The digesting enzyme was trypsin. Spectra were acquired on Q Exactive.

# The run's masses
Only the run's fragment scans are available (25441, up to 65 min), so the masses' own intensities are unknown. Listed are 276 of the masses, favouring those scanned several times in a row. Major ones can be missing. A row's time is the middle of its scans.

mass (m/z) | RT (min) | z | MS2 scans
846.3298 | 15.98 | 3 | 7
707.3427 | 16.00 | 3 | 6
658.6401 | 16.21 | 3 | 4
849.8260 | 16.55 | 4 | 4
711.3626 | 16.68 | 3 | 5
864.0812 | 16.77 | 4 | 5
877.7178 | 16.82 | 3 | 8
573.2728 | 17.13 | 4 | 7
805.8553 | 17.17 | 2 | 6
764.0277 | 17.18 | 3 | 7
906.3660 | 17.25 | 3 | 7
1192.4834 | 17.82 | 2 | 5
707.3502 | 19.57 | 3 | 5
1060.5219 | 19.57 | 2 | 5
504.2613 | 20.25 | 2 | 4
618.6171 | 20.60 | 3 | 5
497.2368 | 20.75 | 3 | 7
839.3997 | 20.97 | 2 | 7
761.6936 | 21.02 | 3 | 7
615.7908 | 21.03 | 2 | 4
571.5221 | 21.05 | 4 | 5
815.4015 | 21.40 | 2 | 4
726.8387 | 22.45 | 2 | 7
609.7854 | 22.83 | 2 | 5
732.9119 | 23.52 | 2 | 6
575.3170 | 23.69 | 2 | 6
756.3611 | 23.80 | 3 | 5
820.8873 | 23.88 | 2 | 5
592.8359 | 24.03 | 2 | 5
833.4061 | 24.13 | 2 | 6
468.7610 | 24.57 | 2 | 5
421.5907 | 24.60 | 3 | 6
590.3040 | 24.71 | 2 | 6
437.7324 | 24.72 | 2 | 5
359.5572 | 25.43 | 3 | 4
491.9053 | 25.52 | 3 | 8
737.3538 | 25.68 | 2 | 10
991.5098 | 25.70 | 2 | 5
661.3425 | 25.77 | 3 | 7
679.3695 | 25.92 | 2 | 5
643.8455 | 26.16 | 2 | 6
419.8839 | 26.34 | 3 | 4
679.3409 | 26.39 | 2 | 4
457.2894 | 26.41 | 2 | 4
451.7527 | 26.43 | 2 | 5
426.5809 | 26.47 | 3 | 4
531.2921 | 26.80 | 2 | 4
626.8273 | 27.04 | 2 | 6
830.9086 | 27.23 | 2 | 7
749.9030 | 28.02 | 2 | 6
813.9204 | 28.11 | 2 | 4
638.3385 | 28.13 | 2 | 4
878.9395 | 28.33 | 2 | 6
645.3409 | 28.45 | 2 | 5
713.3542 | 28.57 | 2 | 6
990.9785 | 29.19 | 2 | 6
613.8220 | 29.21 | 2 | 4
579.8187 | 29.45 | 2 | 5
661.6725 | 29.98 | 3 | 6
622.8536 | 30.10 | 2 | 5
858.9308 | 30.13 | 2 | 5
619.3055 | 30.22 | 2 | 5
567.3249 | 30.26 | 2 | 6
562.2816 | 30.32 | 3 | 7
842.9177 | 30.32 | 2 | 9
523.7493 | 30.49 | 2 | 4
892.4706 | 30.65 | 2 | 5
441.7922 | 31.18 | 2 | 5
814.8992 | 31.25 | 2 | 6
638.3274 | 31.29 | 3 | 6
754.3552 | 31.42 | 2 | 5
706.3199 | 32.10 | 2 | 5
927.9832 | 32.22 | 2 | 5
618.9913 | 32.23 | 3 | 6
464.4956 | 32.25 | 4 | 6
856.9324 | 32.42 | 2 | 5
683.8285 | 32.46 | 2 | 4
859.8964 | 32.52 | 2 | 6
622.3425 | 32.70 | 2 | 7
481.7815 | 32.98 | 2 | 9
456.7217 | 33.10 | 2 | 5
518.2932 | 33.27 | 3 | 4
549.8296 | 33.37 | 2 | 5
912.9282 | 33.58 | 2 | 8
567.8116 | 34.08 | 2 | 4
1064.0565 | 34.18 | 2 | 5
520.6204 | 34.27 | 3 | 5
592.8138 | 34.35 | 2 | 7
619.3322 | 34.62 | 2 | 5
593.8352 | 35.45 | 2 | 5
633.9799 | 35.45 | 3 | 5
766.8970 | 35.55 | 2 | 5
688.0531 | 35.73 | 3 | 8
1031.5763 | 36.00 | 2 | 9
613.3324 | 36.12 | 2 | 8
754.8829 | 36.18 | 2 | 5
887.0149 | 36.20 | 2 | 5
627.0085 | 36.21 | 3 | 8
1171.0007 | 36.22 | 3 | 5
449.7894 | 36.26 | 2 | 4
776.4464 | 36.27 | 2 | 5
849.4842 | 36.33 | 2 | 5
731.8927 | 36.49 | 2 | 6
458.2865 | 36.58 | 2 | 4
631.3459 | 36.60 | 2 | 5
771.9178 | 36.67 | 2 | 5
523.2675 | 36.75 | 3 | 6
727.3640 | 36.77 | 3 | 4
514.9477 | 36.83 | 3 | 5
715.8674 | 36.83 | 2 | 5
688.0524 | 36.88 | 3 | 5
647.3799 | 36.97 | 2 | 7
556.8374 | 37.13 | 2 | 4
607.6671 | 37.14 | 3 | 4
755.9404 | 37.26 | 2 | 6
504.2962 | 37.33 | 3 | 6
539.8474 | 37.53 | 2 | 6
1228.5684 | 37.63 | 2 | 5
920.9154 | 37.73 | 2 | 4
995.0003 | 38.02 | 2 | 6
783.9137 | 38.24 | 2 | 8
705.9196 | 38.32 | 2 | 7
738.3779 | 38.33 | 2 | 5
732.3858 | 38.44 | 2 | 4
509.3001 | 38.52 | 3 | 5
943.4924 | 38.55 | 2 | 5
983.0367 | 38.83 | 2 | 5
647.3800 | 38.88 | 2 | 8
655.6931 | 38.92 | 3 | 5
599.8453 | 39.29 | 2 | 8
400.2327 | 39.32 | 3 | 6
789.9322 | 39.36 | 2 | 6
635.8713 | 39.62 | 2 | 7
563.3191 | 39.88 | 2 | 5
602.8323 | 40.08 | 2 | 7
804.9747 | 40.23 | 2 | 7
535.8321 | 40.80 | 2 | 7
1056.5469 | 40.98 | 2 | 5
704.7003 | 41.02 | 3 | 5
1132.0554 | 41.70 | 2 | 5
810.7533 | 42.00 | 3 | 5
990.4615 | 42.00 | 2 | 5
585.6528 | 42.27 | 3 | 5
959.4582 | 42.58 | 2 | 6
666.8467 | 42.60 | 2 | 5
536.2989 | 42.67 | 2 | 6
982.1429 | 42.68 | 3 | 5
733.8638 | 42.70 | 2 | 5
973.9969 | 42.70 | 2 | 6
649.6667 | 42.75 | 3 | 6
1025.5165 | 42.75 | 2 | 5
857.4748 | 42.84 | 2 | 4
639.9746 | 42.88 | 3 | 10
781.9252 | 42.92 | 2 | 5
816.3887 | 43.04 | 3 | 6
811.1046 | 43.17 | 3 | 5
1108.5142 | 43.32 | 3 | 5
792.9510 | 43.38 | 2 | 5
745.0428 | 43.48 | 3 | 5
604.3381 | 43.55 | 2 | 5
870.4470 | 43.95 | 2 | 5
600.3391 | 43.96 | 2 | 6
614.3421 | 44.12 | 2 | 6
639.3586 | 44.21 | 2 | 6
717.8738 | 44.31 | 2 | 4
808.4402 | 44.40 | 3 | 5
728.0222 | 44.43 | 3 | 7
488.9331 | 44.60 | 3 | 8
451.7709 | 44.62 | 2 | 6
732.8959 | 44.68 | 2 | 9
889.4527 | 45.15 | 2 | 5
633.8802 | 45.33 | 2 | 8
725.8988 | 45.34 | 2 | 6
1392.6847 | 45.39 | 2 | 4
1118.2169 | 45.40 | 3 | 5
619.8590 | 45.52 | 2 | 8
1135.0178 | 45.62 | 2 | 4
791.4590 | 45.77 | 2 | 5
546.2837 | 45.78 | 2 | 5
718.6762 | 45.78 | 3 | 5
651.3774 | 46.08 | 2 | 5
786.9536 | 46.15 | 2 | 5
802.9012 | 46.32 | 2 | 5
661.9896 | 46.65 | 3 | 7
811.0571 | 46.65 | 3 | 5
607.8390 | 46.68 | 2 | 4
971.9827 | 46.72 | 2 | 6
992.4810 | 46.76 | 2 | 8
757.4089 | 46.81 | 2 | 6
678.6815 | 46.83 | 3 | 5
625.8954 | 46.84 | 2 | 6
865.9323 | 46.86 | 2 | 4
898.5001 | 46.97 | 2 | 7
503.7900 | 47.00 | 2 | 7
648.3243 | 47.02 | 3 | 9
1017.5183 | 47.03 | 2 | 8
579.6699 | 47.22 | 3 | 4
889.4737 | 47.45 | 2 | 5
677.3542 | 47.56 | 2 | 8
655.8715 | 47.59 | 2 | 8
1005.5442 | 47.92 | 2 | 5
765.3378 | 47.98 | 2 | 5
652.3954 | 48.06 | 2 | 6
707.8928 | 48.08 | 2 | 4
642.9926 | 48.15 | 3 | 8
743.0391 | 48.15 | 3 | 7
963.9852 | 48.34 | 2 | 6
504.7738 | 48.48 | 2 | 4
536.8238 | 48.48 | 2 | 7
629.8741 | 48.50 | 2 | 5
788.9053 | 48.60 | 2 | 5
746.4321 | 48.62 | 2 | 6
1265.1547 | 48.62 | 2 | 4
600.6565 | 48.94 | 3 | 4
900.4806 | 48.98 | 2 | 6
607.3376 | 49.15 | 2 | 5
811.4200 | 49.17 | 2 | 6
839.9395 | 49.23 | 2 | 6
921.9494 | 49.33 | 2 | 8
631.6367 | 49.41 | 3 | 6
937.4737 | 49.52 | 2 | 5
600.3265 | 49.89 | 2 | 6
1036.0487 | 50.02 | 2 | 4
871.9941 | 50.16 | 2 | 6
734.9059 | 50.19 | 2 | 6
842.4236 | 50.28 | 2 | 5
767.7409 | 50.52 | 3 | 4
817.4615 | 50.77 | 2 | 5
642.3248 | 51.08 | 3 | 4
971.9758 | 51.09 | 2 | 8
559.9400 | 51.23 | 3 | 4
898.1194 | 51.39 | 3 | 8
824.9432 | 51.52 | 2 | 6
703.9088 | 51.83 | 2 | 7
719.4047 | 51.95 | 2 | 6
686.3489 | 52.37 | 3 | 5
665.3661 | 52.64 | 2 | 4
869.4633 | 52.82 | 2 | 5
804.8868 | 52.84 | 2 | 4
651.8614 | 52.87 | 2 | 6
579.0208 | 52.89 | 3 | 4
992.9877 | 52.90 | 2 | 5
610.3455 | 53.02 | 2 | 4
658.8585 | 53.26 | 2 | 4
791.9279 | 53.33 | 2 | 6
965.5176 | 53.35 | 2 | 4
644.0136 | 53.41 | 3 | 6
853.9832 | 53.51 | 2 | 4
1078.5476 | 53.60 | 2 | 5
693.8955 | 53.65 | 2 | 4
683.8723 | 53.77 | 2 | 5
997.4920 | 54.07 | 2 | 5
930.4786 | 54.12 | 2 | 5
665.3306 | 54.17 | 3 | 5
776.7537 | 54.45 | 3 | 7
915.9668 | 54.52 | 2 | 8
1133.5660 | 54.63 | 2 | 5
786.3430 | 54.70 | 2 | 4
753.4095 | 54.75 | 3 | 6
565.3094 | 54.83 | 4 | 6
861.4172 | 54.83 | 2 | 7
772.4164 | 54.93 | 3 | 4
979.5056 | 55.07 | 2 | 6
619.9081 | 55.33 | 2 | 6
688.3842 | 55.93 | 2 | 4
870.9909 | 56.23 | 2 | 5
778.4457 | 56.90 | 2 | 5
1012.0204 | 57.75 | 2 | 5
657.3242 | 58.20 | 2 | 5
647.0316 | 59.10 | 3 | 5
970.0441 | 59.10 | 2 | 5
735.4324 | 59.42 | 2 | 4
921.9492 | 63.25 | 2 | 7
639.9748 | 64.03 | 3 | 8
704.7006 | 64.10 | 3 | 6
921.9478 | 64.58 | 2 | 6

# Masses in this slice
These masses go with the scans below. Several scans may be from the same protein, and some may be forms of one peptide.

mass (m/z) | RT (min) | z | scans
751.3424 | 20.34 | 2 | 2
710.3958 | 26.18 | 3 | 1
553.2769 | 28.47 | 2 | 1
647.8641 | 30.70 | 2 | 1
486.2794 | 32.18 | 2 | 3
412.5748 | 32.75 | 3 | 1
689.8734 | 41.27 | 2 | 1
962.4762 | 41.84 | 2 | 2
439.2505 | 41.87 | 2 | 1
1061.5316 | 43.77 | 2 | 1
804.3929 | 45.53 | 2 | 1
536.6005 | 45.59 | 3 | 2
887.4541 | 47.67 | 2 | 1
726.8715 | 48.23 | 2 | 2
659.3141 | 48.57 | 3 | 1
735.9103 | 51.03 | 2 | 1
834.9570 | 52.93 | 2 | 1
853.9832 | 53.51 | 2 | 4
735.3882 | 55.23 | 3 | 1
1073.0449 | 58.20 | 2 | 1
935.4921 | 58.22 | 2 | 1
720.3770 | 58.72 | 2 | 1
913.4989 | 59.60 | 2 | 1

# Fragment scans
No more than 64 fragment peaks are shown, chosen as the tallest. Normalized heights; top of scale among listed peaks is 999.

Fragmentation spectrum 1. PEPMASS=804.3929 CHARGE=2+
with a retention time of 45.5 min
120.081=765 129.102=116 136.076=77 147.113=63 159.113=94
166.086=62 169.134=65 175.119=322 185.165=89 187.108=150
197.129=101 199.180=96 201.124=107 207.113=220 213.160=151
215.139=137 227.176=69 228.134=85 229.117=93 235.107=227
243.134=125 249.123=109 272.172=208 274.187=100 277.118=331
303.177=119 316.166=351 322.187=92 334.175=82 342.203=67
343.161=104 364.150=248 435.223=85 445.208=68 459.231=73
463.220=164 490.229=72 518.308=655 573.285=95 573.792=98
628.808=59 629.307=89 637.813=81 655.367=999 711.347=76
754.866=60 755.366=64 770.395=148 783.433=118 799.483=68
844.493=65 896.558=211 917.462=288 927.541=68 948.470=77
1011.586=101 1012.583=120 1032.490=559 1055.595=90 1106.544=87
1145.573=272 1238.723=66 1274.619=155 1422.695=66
Peptide: VSFEIDFDHPVFR, probability 0.99
What each peak is:
m/z 175.119: y1
m/z 322.187: y2
m/z 518.308: y4
m/z 655.367: y5
m/z 770.395: y6
m/z 917.462: y7
m/z 459.231: y7(2+)
m/z 1032.490: y8
m/z 1145.573: y9
m/z 573.285: y9(2+)
m/z 1274.619: y10
m/z 637.813: y10(2+)
m/z 711.347: y11(2+)
m/z 754.866: y12(2+)
m/z 187.108: b2
m/z 334.175: b3
m/z 463.220: b4
m/z 628.808: y10-H2O(2+)
m/z 316.166: b3-H2O
m/z 445.208: b4-H2O
m/z 159.113: a2
m/z 435.223: a4
m/z 169.134: PV-CO internal
m/z 197.129: PV internal
m/z 201.124: ID-CO internal
m/z 207.113: SF-CO internal
m/z 215.139: EI-CO internal
m/z 229.117: ID internal
m/z 235.107: SF internal
m/z 243.134: EI internal
m/z 249.123: FE-CO internal
m/z 277.118: FE internal
m/z 364.150: SFE internal
m/z 120.081: F immonium
m/z 573.792: y9(2+) 13C
m/z 629.307: y10-H2O(2+) 13C
m/z 755.366: y12(2+) 13C

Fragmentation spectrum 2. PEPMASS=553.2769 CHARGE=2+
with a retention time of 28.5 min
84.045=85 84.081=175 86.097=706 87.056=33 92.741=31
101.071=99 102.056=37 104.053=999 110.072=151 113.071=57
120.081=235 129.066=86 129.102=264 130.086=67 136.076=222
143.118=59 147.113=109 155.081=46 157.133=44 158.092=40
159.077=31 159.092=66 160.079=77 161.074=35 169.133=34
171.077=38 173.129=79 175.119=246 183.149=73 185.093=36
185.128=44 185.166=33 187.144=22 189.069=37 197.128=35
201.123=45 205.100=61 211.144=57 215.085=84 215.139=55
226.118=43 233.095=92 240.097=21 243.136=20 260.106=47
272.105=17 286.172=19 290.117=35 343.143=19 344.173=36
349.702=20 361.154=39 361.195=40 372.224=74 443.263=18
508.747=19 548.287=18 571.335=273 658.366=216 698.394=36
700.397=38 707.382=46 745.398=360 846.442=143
Peptide: AGMTSSPLWR, probability 0.99
What each peak is:
m/z 175.119: y1
m/z 361.195: y2
m/z 571.335: y4
m/z 658.366: y5
m/z 745.398: y6
m/z 846.442: y7
m/z 129.066: b2
m/z 260.106: b3
m/z 361.154: b4
m/z 158.092: y1-NH3
m/z 344.173: y2-NH3
m/z 508.747: y9-H2O(2+)
m/z 343.143: b4-H2O
m/z 101.071: a2
m/z 161.074: GM-CO internal
m/z 183.149: PL-CO internal
m/z 185.093: SP internal
m/z 189.069: GM internal
m/z 205.100: MT-CO internal
m/z 211.144: PL internal
m/z 215.085: MT-H2O internal
m/z 233.095: MT internal
m/z 272.105: GMT-H2O internal
m/z 290.117: GMT internal
m/z 86.097: L/I immonium
m/z 104.053: M immonium
m/z 159.092: W immonium

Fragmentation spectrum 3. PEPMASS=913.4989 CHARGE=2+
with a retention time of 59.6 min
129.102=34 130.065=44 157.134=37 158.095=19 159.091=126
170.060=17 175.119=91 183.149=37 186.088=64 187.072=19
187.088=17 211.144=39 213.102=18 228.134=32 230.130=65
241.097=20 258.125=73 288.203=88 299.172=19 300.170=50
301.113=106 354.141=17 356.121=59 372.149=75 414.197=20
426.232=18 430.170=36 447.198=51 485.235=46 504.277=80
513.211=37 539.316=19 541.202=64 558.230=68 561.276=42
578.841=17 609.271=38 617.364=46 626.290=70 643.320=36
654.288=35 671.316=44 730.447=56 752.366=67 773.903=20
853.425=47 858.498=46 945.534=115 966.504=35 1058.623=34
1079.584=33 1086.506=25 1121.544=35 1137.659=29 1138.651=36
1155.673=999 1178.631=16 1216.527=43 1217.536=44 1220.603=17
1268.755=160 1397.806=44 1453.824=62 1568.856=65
Peptide: WADGQLPLSQLLSELR, probability 0.90
What each peak is:
m/z 175.119: y1
m/z 288.203: y2
m/z 504.277: y4
m/z 617.364: y5
m/z 730.447: y6
m/z 858.498: y7
m/z 945.534: y8
m/z 1058.623: y9
m/z 1155.673: y10
m/z 1268.755: y11
m/z 1453.824: y13
m/z 1568.856: y14
m/z 258.125: b2
m/z 430.170: b4
m/z 558.230: b5
m/z 671.316: b6
m/z 158.095: y1-NH3
m/z 1137.659: y10-H2O
m/z 1138.651: y10-NH3
m/z 541.202: b5-NH3
m/z 654.288: b6-NH3
m/z 230.130: a2
m/z 643.320: a6
m/z 183.149: LP-CO internal
m/z 186.088: GQ internal
m/z 187.072: AD internal
m/z 211.144: LP internal
m/z 299.172: GQL internal
m/z 301.113: DGQ internal
m/z 372.149: ADGQ internal
m/z 414.197: DGQL internal
m/z 426.232: PLSQ internal
m/z 539.316: PLSQL internal
m/z 159.091: W immonium

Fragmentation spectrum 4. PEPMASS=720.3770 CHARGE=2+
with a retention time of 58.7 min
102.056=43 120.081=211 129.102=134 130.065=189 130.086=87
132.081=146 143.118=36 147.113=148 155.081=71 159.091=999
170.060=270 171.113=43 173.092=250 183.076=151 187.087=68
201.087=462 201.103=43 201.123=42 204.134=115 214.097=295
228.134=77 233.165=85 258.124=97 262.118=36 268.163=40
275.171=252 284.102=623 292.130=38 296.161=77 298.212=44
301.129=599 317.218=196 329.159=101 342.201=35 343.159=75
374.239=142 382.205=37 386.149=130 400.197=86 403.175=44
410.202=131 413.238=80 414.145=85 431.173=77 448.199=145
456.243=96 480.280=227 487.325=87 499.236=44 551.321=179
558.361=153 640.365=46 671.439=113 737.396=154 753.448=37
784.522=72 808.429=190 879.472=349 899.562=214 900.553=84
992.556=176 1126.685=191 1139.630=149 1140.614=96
Peptide: WNFLAAWAYGLK, probability 0.99
What each peak is:
m/z 147.113: y1
m/z 317.218: y3
m/z 480.280: y4
m/z 551.321: y5
m/z 737.396: y6
m/z 808.429: y7
m/z 879.472: y8
m/z 992.556: y9
m/z 1139.630: y10
m/z 301.129: b2
m/z 448.199: b3
m/z 129.102: y1-H2O
m/z 130.086: y1-NH3
m/z 284.102: b2-NH3
m/z 431.173: b3-NH3
m/z 143.118: GL-CO internal
m/z 171.113: GL internal
m/z 258.124: AW internal
m/z 262.118: NF internal
m/z 292.130: AYG internal
m/z 329.159: AAW internal
m/z 400.197: AAWA internal
m/z 120.081: F immonium
m/z 159.091: W immonium
Another precursor seems to contribute: EALGGLDILALVAGK [z=2] - b2 201.087, y2 204.134, y3 275.171, y4 374.239, y5 487.325, y6 558.361, y9 899.562, y12 1126.685

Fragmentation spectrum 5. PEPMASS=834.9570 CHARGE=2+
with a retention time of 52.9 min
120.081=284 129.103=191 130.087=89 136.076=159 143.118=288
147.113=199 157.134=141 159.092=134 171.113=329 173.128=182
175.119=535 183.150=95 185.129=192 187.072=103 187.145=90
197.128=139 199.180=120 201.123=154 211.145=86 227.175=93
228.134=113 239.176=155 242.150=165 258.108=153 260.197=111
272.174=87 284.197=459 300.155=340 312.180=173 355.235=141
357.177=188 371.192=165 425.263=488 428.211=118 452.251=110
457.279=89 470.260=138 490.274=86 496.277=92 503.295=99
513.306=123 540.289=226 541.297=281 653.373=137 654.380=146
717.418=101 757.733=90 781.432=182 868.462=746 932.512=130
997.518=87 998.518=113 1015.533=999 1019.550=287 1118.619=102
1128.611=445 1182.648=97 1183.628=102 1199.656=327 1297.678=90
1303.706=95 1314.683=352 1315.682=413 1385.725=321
Peptide: GLLADALFSQIDLHR, probability 0.99
What each peak is:
m/z 175.119: y1
m/z 312.180: y2
m/z 425.263: y3
m/z 540.289: y4
m/z 653.373: y5
m/z 781.432: y6
m/z 868.462: y7
m/z 1015.533: y8
m/z 1128.611: y9
m/z 1199.656: y10
m/z 1314.683: y11
m/z 1385.725: y12
m/z 171.113: b2
m/z 284.197: b3
m/z 355.235: b4
m/z 470.260: b5
m/z 541.297: b6
m/z 654.380: b7
m/z 997.518: y8-H2O
m/z 452.251: b5-H2O
m/z 143.118: a2
m/z 513.306: a6
m/z 157.134: LA-CO internal
m/z 185.129: LA internal
m/z 187.072: AD internal
m/z 199.180: LL-CO internal
m/z 227.175: LL internal
m/z 242.150: QI internal
m/z 258.108: ADA internal
m/z 300.155: LAD internal
m/z 357.177: QID internal
m/z 371.192: LADA internal
m/z 120.081: F immonium
m/z 1315.682: y11 13C

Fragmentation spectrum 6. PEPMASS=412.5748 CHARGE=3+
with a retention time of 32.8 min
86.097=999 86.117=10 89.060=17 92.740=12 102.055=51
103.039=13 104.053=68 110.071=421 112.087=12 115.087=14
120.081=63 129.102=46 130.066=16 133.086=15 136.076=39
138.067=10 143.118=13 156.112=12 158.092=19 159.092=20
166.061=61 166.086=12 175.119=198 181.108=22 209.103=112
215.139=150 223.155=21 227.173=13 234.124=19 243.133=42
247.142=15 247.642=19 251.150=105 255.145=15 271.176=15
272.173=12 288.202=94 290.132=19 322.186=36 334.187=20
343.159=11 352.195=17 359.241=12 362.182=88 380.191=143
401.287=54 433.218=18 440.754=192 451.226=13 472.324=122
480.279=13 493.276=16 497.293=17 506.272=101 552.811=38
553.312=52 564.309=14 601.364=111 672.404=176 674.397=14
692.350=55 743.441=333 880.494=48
Peptide: IELHAAEALLR, probability 0.99
What each peak is:
m/z 175.119: y1
m/z 288.202: y2
m/z 401.287: y3
m/z 472.324: y4
m/z 601.364: y5
m/z 672.404: y6
m/z 743.441: y7
m/z 880.494: y8
m/z 440.754: y8(2+)
m/z 497.293: y9(2+)
m/z 243.133: b2
m/z 493.276: b4
m/z 247.142: b4(2+)
m/z 564.309: b5
m/z 158.092: y1-NH3
m/z 271.176: y2-NH3
m/z 552.811: y10-H2O(2+)
m/z 215.139: a2
m/z 181.108: HA-CO internal
m/z 209.103: HA internal
m/z 223.155: LH-CO internal
m/z 227.173: LL internal
m/z 251.150: LH internal
m/z 322.186: LHA internal
m/z 343.159: AAEA internal
m/z 362.182: ELH-H2O internal
m/z 380.191: ELH internal
m/z 451.226: ELHA internal
m/z 86.097: L/I immonium
m/z 102.055: E immonium
m/z 110.071: H immonium
m/z 112.087: R-NH3 immonium

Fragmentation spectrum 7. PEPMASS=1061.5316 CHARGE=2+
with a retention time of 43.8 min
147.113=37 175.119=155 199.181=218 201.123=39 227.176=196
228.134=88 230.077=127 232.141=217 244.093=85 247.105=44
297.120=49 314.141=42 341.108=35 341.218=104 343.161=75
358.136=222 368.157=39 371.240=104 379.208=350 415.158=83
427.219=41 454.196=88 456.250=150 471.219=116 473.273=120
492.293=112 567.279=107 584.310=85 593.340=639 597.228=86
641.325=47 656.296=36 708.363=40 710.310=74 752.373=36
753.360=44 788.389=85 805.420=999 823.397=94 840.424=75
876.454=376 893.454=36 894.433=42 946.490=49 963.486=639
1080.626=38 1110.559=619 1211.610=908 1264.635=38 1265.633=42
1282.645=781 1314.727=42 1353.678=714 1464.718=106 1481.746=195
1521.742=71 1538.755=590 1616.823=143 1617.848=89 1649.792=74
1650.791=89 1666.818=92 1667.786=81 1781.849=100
Peptide: LLNDQGQAATFSAPDTIFGR, probability 0.99
What each peak is:
m/z 175.119: y1
m/z 232.141: y2
m/z 379.208: y3
m/z 492.293: y4
m/z 593.340: y5
m/z 708.363: y6
m/z 805.420: y7
m/z 876.454: y8
m/z 963.486: y9
m/z 1110.559: y10
m/z 1211.610: y11
m/z 1282.645: y12
m/z 1353.678: y13
m/z 1481.746: y14
m/z 1538.755: y15
m/z 1666.818: y16
m/z 1781.849: y17
m/z 227.176: b2
m/z 341.218: b3
m/z 456.250: b4
m/z 584.310: b5
m/z 641.325: b6
m/z 840.424: b8
m/z 788.389: y7-NH3
m/z 1264.635: y12-H2O
m/z 1265.633: y12-NH3
m/z 1464.718: y14-NH3
m/z 1521.742: y15-NH3
m/z 1649.792: y16-NH3
m/z 567.279: b5-NH3
m/z 823.397: b8-NH3
m/z 893.454: b9-H2O
m/z 894.433: b9-NH3
m/z 199.181: a2
m/z 228.134: LN internal
m/z 230.077: ND internal
m/z 244.093: DQ internal
m/z 343.161: LND internal
m/z 358.136: NDQ internal
m/z 415.158: NDQG internal
m/z 427.219: PDTI internal
m/z 471.219: LNDQ internal
m/z 1650.791: y16-NH3 13C

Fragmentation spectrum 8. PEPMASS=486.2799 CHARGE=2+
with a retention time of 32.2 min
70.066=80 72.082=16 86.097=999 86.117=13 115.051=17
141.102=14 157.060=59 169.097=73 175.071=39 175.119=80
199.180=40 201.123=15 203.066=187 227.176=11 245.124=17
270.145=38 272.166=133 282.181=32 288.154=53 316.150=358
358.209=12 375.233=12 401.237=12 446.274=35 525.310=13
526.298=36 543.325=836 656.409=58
Peptide: none found

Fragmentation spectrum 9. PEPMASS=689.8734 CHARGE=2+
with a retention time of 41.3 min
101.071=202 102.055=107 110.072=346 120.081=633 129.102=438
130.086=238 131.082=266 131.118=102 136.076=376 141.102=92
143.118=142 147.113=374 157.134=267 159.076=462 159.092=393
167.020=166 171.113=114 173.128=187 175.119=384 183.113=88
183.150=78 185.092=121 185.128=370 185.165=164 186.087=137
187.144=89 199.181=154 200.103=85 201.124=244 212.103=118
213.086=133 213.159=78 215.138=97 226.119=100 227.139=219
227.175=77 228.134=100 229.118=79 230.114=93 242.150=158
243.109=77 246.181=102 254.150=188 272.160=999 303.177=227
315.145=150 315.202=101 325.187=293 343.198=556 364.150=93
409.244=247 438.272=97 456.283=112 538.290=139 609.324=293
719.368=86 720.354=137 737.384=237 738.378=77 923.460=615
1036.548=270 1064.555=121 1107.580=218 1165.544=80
Peptide: SALALWQAEYVK, probability 0.99
What each peak is:
m/z 147.113: y1
m/z 246.181: y2
m/z 409.244: y3
m/z 538.290: y4
m/z 609.324: y5
m/z 737.384: y6
m/z 923.460: y7
m/z 1036.548: y8
m/z 1107.580: y9
m/z 159.076: b2
m/z 272.160: b3
m/z 343.198: b4
m/z 456.283: b5
m/z 129.102: y1-H2O
m/z 130.086: y1-NH3
m/z 719.368: y6-H2O
m/z 720.354: y6-NH3
m/z 254.150: b3-H2O
m/z 325.187: b4-H2O
m/z 438.272: b5-H2O
m/z 131.082: a2
m/z 315.202: a4
m/z 157.134: AL-CO internal
m/z 185.128: AL internal
m/z 200.103: QA internal
m/z 315.145: WQ internal
m/z 364.150: AEY internal
m/z 101.071: Q immonium
m/z 102.055: E immonium
m/z 136.076: Y immonium
m/z 159.092: W immonium

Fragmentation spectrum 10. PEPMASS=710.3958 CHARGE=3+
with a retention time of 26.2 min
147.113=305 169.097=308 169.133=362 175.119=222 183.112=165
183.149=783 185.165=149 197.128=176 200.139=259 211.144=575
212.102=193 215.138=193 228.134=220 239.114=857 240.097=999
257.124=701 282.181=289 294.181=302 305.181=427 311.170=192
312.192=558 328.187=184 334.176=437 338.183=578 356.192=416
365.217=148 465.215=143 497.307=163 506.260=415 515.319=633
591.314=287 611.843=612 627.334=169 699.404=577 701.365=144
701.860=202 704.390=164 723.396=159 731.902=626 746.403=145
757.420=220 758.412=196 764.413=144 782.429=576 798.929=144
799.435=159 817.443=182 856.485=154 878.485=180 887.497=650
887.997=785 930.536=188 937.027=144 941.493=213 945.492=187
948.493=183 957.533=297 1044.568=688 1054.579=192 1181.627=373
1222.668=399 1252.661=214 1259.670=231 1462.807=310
Peptide: QQVPITPVAHSTINQPLSAK, probability 0.90
What each peak is:
m/z 147.113: y1
m/z 305.181: y3
m/z 515.319: y5
m/z 757.420: y7
m/z 1462.807: y14
m/z 731.902: y14(2+)
m/z 782.429: y15(2+)
m/z 887.497: y17(2+)
m/z 937.027: y18(2+)
m/z 257.124: b2
m/z 356.192: b3
m/z 1259.670: b12
m/z 200.139: y2-H2O
m/z 497.307: y5-H2O
m/z 723.396: y14-NH3(2+)
m/z 878.485: y17-H2O(2+)
m/z 239.114: b2-H2O
m/z 240.097: b2-NH3
m/z 338.183: b3-H2O
m/z 798.929: b15-H2O(2+)
m/z 704.390: p-H2O(3+)
m/z 169.133: VP-CO internal
m/z 183.149: PI-CO internal
m/z 197.128: VP internal
m/z 211.144: PI internal
m/z 215.138: IT internal
m/z 228.134: QV internal
m/z 294.181: PIT-H2O internal
m/z 312.192: PIT internal
m/z 799.435: b15-H2O(2+) 13C
m/z 887.997: y17(2+) 13C

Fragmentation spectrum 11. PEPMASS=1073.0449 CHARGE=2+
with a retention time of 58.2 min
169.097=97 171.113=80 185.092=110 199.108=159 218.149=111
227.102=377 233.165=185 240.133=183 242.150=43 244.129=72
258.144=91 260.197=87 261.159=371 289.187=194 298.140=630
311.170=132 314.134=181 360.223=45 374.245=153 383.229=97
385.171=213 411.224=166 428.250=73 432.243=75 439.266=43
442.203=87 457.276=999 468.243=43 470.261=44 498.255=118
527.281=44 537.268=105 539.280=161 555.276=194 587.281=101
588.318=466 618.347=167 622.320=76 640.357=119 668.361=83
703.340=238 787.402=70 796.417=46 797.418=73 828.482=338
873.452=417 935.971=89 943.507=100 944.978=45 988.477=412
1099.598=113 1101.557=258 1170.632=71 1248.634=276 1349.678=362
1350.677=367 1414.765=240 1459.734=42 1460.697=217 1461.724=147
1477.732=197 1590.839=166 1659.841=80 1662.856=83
Peptide: GISPEALQTFIDGLDMPAAAK, probability 0.99
What each peak is:
m/z 218.149: y2
m/z 289.187: y3
m/z 360.223: y4
m/z 457.276: y5
m/z 588.318: y6
m/z 703.340: y7
m/z 873.452: y9
m/z 988.477: y10
m/z 1101.557: y11
m/z 1248.634: y12
m/z 1349.678: y13
m/z 1477.732: y14
m/z 171.113: b2
m/z 258.144: b3
m/z 555.276: b6
m/z 668.361: b7
m/z 796.417: b8
m/z 1459.734: y14-H2O
m/z 1460.697: y14-NH3
m/z 787.402: y15-NH3(2+)
m/z 935.971: y18-NH3(2+)
m/z 240.133: b3-H2O
m/z 537.268: b6-H2O
m/z 527.281: a6
m/z 169.097: PA internal
m/z 185.092: SP internal
m/z 199.108: PE-CO internal
m/z 227.102: PE internal
m/z 233.165: FI-CO internal
m/z 242.150: LQ internal
m/z 261.159: FI internal
m/z 298.140: PEA internal
m/z 311.170: PAAA internal
m/z 314.134: SPE internal
m/z 385.171: SPEA internal
m/z 411.224: PEAL internal
m/z 539.280: PEALQ internal
m/z 1350.677: y13 13C

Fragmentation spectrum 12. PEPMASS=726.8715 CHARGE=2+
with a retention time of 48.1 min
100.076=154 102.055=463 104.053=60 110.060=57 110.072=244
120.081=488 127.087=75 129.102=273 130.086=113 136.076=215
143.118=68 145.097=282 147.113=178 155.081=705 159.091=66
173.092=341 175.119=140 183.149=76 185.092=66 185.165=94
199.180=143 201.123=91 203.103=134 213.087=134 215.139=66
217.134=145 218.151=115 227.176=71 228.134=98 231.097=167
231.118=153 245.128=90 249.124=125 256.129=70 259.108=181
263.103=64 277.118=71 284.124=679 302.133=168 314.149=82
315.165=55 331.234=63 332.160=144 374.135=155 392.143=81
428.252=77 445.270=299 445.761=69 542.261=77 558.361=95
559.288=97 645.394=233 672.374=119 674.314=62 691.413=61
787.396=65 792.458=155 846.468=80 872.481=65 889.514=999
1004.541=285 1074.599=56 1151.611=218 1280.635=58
Peptide: ATEFDPFSLNLAK, probability 0.99
What each peak is:
m/z 147.113: y1
m/z 218.151: y2
m/z 331.234: y3
m/z 558.361: y5
m/z 645.394: y6
m/z 792.458: y7
m/z 889.514: y8
m/z 1004.541: y9
m/z 1151.611: y10
m/z 173.092: b2
m/z 302.133: b3
m/z 129.102: y1-H2O
m/z 130.086: y1-NH3
m/z 201.123: y2-NH3
m/z 428.252: y4-NH3
m/z 872.481: y8-NH3
m/z 155.081: b2-H2O
m/z 284.124: b3-H2O
m/z 145.097: a2
m/z 185.092: DP-CO internal
m/z 203.103: TE-CO internal
m/z 213.087: DP internal
m/z 217.134: PF-CO internal
m/z 228.134: LN internal
m/z 231.097: TE internal
m/z 245.128: PF internal
m/z 249.124: EF-CO internal
m/z 259.108: EF-H2O internal
m/z 263.103: FD internal
m/z 277.118: EF internal
m/z 314.149: PFS-H2O internal
m/z 315.165: SLN internal
m/z 332.160: PFS internal
m/z 374.135: EFD-H2O internal
m/z 392.143: EFD internal
m/z 559.288: PFSLN internal
m/z 672.374: PFSLNL internal
m/z 102.055: E immonium
m/z 120.081: F immonium

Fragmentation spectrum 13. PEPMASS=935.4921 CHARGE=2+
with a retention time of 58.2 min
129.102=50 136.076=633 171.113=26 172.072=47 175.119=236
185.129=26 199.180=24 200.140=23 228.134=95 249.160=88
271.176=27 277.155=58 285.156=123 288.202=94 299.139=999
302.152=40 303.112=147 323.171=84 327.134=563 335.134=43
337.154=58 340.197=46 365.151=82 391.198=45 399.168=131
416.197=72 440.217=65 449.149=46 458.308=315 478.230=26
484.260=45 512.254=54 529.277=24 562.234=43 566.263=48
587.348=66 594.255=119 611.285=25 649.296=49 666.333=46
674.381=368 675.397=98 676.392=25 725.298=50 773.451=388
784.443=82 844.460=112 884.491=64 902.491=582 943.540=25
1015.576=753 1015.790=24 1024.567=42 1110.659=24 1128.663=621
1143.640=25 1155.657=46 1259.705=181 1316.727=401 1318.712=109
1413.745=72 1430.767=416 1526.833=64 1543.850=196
Peptide: YYLNGMLLEVSEGIIR, probability 0.99
What each peak is:
m/z 175.119: y1
m/z 288.202: y2
m/z 458.308: y4
m/z 587.348: y5
m/z 674.381: y6
m/z 773.451: y7
m/z 902.491: y8
m/z 1015.576: y9
m/z 1128.663: y10
m/z 1259.705: y11
m/z 1316.727: y12
m/z 1430.767: y13
m/z 1543.850: y14
m/z 327.134: b2
m/z 440.217: b3
m/z 611.285: b5
m/z 271.176: y2-NH3
m/z 884.491: y8-H2O
m/z 1110.659: y10-H2O
m/z 1413.745: y13-NH3
m/z 1526.833: y14-NH3
m/z 594.255: b5-NH3
m/z 725.298: b6-NH3
m/z 299.139: a2
m/z 171.113: GI internal
m/z 172.072: NG internal
m/z 200.140: LN-CO internal
m/z 228.134: LN internal
m/z 249.160: YL-CO internal
m/z 277.155: YL internal
m/z 285.156: LNG internal
m/z 302.152: GML internal
m/z 303.112: NGM internal
m/z 391.198: YLN internal
m/z 416.197: LNGM internal
m/z 136.076: Y immonium

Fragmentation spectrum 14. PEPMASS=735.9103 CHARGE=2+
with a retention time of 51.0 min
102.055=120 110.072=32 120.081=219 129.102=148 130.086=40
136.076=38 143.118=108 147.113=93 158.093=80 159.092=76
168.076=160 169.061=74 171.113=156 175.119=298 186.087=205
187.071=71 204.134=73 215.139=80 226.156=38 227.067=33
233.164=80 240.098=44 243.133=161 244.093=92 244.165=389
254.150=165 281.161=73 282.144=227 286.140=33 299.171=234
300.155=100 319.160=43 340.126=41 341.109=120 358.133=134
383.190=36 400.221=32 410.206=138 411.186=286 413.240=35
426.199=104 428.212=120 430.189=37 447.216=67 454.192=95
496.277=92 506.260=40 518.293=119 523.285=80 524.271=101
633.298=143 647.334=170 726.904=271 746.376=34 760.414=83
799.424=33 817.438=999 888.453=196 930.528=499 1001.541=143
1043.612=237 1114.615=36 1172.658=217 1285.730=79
Peptide: QGLELLGLETLER, probability 0.99
What each peak is:
m/z 175.119: y1
m/z 518.293: y4
m/z 647.334: y5
m/z 760.414: y6
m/z 817.438: y7
m/z 930.528: y8
m/z 1043.612: y9
m/z 1172.658: y10
m/z 1285.730: y11
m/z 186.087: b2
m/z 299.171: b3
m/z 428.212: b4
m/z 400.221: y3-NH3
m/z 799.424: y7-H2O
m/z 168.076: b2-H2O
m/z 169.061: b2-NH3
m/z 281.161: b3-H2O
m/z 282.144: b3-NH3
m/z 410.206: b4-H2O
m/z 411.186: b4-NH3
m/z 523.285: b5-H2O
m/z 524.271: b5-NH3
m/z 158.093: a2
m/z 726.904: p-H2O(2+)
m/z 143.118: GL-CO internal
m/z 171.113: GL internal
m/z 215.139: TL internal
m/z 243.133: LE internal
m/z 300.155: GLE internal
m/z 413.240: GLEL internal
m/z 102.055: E immonium

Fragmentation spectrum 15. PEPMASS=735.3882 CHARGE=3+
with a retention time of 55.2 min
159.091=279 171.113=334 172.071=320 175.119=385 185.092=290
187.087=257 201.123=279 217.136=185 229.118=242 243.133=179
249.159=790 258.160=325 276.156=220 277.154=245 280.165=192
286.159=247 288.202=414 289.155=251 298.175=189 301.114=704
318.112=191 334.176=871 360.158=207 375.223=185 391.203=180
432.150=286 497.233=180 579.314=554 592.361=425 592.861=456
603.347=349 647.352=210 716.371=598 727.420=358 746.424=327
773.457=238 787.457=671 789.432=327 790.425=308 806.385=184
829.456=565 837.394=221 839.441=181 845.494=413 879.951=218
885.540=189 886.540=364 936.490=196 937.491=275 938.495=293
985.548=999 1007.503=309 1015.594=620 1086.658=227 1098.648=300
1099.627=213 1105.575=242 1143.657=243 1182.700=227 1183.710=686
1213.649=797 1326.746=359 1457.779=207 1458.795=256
Peptide: GIYLNGEMIDLGVLHGFVEK, probability 0.99
What each peak is:
m/z 276.156: y2
m/z 375.223: y3
m/z 579.314: y5
m/z 716.371: y6
m/z 829.456: y7
m/z 985.548: y9
m/z 1213.649: y11
m/z 1326.746: y12
m/z 1457.779: y13
m/z 171.113: b2
m/z 334.176: b3
m/z 301.114: NGE internal
m/z 318.112: GEM internal
m/z 360.158: MID internal
m/z 1458.795: y13 13C

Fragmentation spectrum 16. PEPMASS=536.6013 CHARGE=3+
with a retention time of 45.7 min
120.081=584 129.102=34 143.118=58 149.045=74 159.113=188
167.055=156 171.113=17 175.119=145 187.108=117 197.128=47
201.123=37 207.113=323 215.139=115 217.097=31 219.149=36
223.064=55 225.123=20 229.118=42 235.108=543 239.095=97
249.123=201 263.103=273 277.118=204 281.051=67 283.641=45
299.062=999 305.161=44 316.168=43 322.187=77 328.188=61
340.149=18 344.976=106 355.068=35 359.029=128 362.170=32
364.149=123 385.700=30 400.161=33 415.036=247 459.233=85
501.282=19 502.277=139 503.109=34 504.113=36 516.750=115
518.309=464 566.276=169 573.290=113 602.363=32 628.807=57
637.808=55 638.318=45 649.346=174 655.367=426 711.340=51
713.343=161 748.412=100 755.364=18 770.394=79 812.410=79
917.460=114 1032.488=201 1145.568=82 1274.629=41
Same neutral mass as scan 1, at another charge and at about the same time. The peaks in common include that scan's y7, y7(2+), y8, y9, y9(2+), y10, y10(2+) and y11(2+).
Peptide: VSFEIDFDHPVFR, probability 0.99
What each peak is:
m/z 175.119: y1
m/z 322.187: y2
m/z 518.309: y4
m/z 655.367: y5
m/z 328.188: y5(2+)
m/z 770.394: y6
m/z 385.700: y6(2+)
m/z 917.460: y7
m/z 459.233: y7(2+)
m/z 1032.488: y8
m/z 516.750: y8(2+)
m/z 1145.568: y9
m/z 573.290: y9(2+)
m/z 1274.629: y10
m/z 637.808: y10(2+)
m/z 711.340: y11(2+)
m/z 187.108: b2
m/z 305.161: y2-NH3
m/z 501.282: y4-NH3
m/z 628.807: y10-H2O(2+)
m/z 316.168: b3-H2O
m/z 159.113: a2
m/z 364.149: SFE internal
m/z 400.161: FDH internal
m/z 120.081: F immonium

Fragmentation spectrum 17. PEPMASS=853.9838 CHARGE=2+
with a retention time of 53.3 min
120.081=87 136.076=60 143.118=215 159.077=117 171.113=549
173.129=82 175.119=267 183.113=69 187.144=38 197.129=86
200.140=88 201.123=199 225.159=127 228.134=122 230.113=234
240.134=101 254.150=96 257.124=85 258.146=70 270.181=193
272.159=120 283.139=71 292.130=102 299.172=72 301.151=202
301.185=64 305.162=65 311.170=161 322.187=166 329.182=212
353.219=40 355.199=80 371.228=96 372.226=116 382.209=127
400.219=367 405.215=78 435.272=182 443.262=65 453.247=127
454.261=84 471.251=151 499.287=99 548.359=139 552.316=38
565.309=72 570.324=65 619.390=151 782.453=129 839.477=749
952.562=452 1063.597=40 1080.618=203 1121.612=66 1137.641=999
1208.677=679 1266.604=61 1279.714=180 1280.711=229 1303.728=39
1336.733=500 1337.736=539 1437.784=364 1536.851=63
Peptide: VAVTGAAGQIGYALLFR, probability 0.99
What each peak is:
m/z 175.119: y1
m/z 322.187: y2
m/z 435.272: y3
m/z 548.359: y4
m/z 619.390: y5
m/z 782.453: y6
m/z 839.477: y7
m/z 952.562: y8
m/z 1080.618: y9
m/z 1137.641: y10
m/z 1208.677: y11
m/z 1279.714: y12
m/z 1336.733: y13
m/z 1437.784: y14
m/z 1536.851: y15
m/z 171.113: b2
m/z 270.181: b3
m/z 371.228: b4
m/z 499.287: b6
m/z 570.324: b7
m/z 305.162: y2-NH3
m/z 1063.597: y9-NH3
m/z 353.219: b4-H2O
m/z 552.316: b7-H2O
m/z 143.118: a2
m/z 159.077: TG internal
m/z 173.129: VT-CO internal
m/z 183.113: VT-H2O internal
m/z 201.123: VT internal
m/z 230.113: TGA internal
m/z 240.134: VTG-H2O internal
m/z 254.150: AVT-H2O internal
m/z 257.124: AGQ internal
m/z 258.146: VTG internal
m/z 272.159: AVT internal
m/z 292.130: GYA internal
m/z 299.172: GQI internal
m/z 301.151: TGAA internal
m/z 329.182: AVTG internal
m/z 405.215: IGYA internal
m/z 120.081: F immonium
m/z 136.076: Y immonium
m/z 1280.711: y12 13C
m/z 1337.736: y13 13C

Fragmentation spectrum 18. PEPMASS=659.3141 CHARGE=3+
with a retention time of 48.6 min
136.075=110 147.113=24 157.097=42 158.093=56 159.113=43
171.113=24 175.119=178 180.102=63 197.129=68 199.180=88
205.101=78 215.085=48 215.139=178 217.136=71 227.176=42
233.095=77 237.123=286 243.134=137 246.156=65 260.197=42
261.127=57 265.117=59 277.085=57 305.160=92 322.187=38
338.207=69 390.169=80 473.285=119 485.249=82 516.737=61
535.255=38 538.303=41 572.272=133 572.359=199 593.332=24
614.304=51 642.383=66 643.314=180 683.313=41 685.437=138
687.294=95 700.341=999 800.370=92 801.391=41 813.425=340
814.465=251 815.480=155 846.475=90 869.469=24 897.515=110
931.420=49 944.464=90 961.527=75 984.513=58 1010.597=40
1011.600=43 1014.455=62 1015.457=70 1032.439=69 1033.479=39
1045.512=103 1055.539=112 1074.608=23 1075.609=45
Peptide: ADKQDEIMTMLGASYFR, probability 0.99
What each peak is:
m/z 175.119: y1
m/z 322.187: y2
m/z 485.249: y3
m/z 643.314: y5
m/z 700.341: y6
m/z 813.425: y7
m/z 944.464: y8
m/z 1045.512: y9
m/z 687.294: b6
m/z 800.370: b7
m/z 931.420: b8
m/z 516.737: b9(2+)
m/z 158.093: y1-NH3
m/z 305.160: y2-NH3
m/z 683.313: y6-NH3
m/z 1014.455: b9-H2O
m/z 171.113: LG internal
m/z 205.101: MT-CO internal
m/z 215.085: MT-H2O internal
m/z 215.139: EI-CO internal
m/z 233.095: MT internal
m/z 243.134: EI internal
m/z 136.075: Y immonium
m/z 1015.457: b9-H2O 13C

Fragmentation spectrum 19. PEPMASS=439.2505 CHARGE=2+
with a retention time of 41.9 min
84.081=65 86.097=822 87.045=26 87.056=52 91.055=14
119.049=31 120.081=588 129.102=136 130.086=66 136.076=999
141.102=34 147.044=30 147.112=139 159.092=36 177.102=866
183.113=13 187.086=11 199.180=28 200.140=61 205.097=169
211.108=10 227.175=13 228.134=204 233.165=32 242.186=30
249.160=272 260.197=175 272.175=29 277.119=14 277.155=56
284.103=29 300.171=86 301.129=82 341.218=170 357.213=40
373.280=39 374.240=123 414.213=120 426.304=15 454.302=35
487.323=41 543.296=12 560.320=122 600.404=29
Peptide: GFLWNLK, probability 0.90
What each peak is:
m/z 147.112: y1
m/z 260.197: y2
m/z 374.240: y3
m/z 560.320: y4
m/z 205.097: b2
m/z 129.102: y1-H2O
m/z 130.086: y1-NH3
m/z 242.186: y2-H2O
m/z 357.213: y3-NH3
m/z 543.296: y4-NH3
m/z 187.086: b2-H2O
m/z 300.171: b3-H2O
m/z 177.102: a2
m/z 200.140: NL-CO internal
m/z 228.134: NL internal
m/z 301.129: WN internal
m/z 414.213: LWN internal
m/z 84.081: K-NH3 immonium
m/z 86.097: L/I immonium
m/z 87.056: N immonium
m/z 120.081: F immonium
m/z 159.092: W immonium

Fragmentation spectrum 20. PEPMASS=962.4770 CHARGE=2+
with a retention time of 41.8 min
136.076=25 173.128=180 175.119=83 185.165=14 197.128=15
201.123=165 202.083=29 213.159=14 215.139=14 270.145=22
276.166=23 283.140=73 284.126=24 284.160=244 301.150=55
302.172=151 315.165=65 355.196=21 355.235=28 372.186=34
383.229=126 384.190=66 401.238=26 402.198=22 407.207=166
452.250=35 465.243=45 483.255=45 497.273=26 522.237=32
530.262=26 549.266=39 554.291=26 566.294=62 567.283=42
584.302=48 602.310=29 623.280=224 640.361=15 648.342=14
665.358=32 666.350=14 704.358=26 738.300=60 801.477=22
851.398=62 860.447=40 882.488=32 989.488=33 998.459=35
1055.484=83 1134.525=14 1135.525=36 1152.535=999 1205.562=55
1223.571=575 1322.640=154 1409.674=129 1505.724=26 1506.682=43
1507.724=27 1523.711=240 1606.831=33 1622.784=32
Peptide: SITVNSVAPGFIDTDMTR, probability 0.99
What each peak is:
m/z 175.119: y1
m/z 276.166: y2
m/z 407.207: y3
m/z 522.237: y4
m/z 623.280: y5
m/z 738.300: y6
m/z 851.398: y7
m/z 998.459: y8
m/z 1055.484: y9
m/z 1152.535: y10
m/z 1223.571: y11
m/z 1322.640: y12
m/z 1409.674: y13
m/z 1523.711: y14
m/z 1622.784: y15
m/z 201.123: b2
m/z 302.172: b3
m/z 401.238: b4
m/z 602.310: b6
m/z 1134.525: y10-H2O
m/z 1205.562: y11-H2O
m/z 1506.682: y14-NH3
m/z 284.160: b3-H2O
m/z 383.229: b4-H2O
m/z 497.273: b5-H2O
m/z 584.302: b6-H2O
m/z 173.128: a2
m/z 197.128: IT-H2O internal
m/z 202.083: NS internal
m/z 215.139: IT internal
m/z 283.140: VNS-H2O internal
m/z 301.150: VNS internal
m/z 315.165: TVN internal
m/z 355.196: SVAP internal
m/z 372.186: NSVA internal
m/z 402.198: TVNS internal
m/z 530.262: PGFID internal

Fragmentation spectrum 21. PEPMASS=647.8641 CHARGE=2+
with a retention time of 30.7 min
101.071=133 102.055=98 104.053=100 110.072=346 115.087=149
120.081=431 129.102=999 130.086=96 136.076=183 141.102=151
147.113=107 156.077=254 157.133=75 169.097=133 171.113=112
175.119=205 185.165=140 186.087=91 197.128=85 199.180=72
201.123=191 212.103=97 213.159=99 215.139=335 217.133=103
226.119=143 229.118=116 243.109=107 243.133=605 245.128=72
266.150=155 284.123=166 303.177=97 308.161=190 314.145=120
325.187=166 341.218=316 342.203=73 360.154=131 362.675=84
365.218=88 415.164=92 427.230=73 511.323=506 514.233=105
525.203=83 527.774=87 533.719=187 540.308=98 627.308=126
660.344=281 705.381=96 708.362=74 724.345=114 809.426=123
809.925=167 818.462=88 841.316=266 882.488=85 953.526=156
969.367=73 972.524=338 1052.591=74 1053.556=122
Peptide: LEVAEELPPAVK, probability 0.90
What each peak is:
m/z 147.113: y1
m/z 511.323: y5
m/z 882.488: y8
m/z 953.526: y9
m/z 1052.591: y10
m/z 243.133: b2
m/z 342.203: b3
m/z 129.102: y1-H2O
m/z 130.086: y1-NH3
m/z 215.139: a2
m/z 102.055: E immonium

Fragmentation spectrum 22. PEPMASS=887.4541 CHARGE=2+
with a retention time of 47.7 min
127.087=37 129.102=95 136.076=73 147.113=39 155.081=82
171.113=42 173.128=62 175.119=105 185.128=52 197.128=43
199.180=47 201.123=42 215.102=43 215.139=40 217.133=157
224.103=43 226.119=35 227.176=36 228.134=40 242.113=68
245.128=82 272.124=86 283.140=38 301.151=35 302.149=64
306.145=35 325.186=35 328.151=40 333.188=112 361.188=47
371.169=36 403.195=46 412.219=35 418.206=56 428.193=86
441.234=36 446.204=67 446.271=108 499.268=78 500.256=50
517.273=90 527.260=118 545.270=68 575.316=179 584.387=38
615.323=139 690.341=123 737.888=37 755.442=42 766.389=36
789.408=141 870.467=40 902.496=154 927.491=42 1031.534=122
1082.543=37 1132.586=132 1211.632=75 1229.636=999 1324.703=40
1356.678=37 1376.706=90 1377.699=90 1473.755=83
Peptide: VGSGPFPTELVDEIGTR, probability 0.99
What each peak is:
m/z 175.119: y1
m/z 333.188: y3
m/z 446.271: y4
m/z 575.316: y5
m/z 690.341: y6
m/z 789.408: y7
m/z 902.496: y8
m/z 1031.534: y9
m/z 1132.586: y10
m/z 1229.636: y11
m/z 615.323: y11(2+)
m/z 1376.706: y12
m/z 1473.755: y13
m/z 301.151: b4
m/z 545.270: b6
m/z 1211.632: y11-H2O
m/z 226.119: b3-H2O
m/z 283.140: b4-H2O
m/z 527.260: b6-H2O
m/z 129.102: a2
m/z 517.273: a6
m/z 127.087: GP-CO internal
m/z 155.081: GP internal
m/z 171.113: IG internal
m/z 215.102: VD internal
m/z 217.133: PF-CO internal
m/z 224.103: SGP-H2O internal
m/z 242.113: SGP internal
m/z 245.128: PF internal
m/z 302.149: GPF internal
m/z 328.151: PTE internal
m/z 441.234: PTEL internal
m/z 1377.699: y12 13C

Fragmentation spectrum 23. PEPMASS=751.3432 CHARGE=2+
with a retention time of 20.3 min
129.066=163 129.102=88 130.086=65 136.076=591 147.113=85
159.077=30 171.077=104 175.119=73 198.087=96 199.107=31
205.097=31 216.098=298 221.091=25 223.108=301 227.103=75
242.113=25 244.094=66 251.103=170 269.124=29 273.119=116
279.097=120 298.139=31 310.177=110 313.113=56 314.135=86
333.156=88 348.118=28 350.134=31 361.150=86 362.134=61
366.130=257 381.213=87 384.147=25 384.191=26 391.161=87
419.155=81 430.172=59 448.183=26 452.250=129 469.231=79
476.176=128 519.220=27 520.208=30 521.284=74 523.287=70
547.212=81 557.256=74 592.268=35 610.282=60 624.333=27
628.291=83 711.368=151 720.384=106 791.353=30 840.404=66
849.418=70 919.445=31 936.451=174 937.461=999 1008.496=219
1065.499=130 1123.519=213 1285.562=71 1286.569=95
Peptide: GASYDAPESTAAAYK, probability 0.99
What each peak is:
m/z 147.113: y1
m/z 310.177: y2
m/z 381.213: y3
m/z 452.250: y4
m/z 523.287: y5
m/z 624.333: y6
m/z 711.368: y7
m/z 840.404: y8
m/z 937.461: y9
m/z 469.231: y9(2+)
m/z 1008.496: y10
m/z 1123.519: y11
m/z 129.066: b2
m/z 216.098: b3
m/z 129.102: y1-H2O
m/z 130.086: y1-NH3
m/z 919.445: y9-H2O
m/z 198.087: b3-H2O
m/z 361.150: b4-H2O
m/z 476.176: b5-H2O
m/z 547.212: b6-H2O
m/z 159.077: AS internal
m/z 199.107: PE-CO internal
m/z 223.108: SY-CO internal
m/z 227.103: PE internal
m/z 251.103: SY internal
m/z 279.097: YD internal
m/z 298.139: APE internal
m/z 314.135: PES internal
m/z 348.118: SYD-H2O internal
m/z 350.134: YDA internal
m/z 366.130: SYD internal
m/z 557.256: PESTAA internal
m/z 136.076: Y immonium

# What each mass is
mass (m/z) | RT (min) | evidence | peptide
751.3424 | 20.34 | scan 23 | GASYDAPESTAAAYK
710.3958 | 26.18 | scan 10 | QQVPITPVAHSTINQPLSAK
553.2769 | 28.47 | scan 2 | AGMTSSPLWR
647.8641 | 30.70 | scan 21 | LEVAEELPPAVK
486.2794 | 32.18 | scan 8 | unknown
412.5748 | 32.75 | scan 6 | IELHAAEALLR
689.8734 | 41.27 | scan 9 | SALALWQAEYVK
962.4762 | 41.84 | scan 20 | SITVNSVAPGFIDTDMTR
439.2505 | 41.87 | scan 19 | GFLWNLK
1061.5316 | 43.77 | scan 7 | LLNDQGQAATFSAPDTIFGR
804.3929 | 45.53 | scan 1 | VSFEIDFDHPVFR
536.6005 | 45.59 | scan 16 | VSFEIDFDHPVFR
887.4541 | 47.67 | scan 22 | VGSGPFPTELVDEIGTR
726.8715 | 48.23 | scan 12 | ATEFDPFSLNLAK
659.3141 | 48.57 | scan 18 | ADKQDEIMTMLGASYFR
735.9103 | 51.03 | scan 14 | QGLELLGLETLER
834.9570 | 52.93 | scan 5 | GLLADALFSQIDLHR
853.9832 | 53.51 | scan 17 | VAVTGAAGQIGYALLFR
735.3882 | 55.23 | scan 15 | GIYLNGEMIDLGVLHGFVEK
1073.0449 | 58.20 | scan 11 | GISPEALQTFIDGLDMPAAAK
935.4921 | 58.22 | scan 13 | YYLNGMLLEVSEGIIR
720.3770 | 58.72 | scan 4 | WNFLAAWAYGLK
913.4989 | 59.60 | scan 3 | WADGQLPLSQLLSELR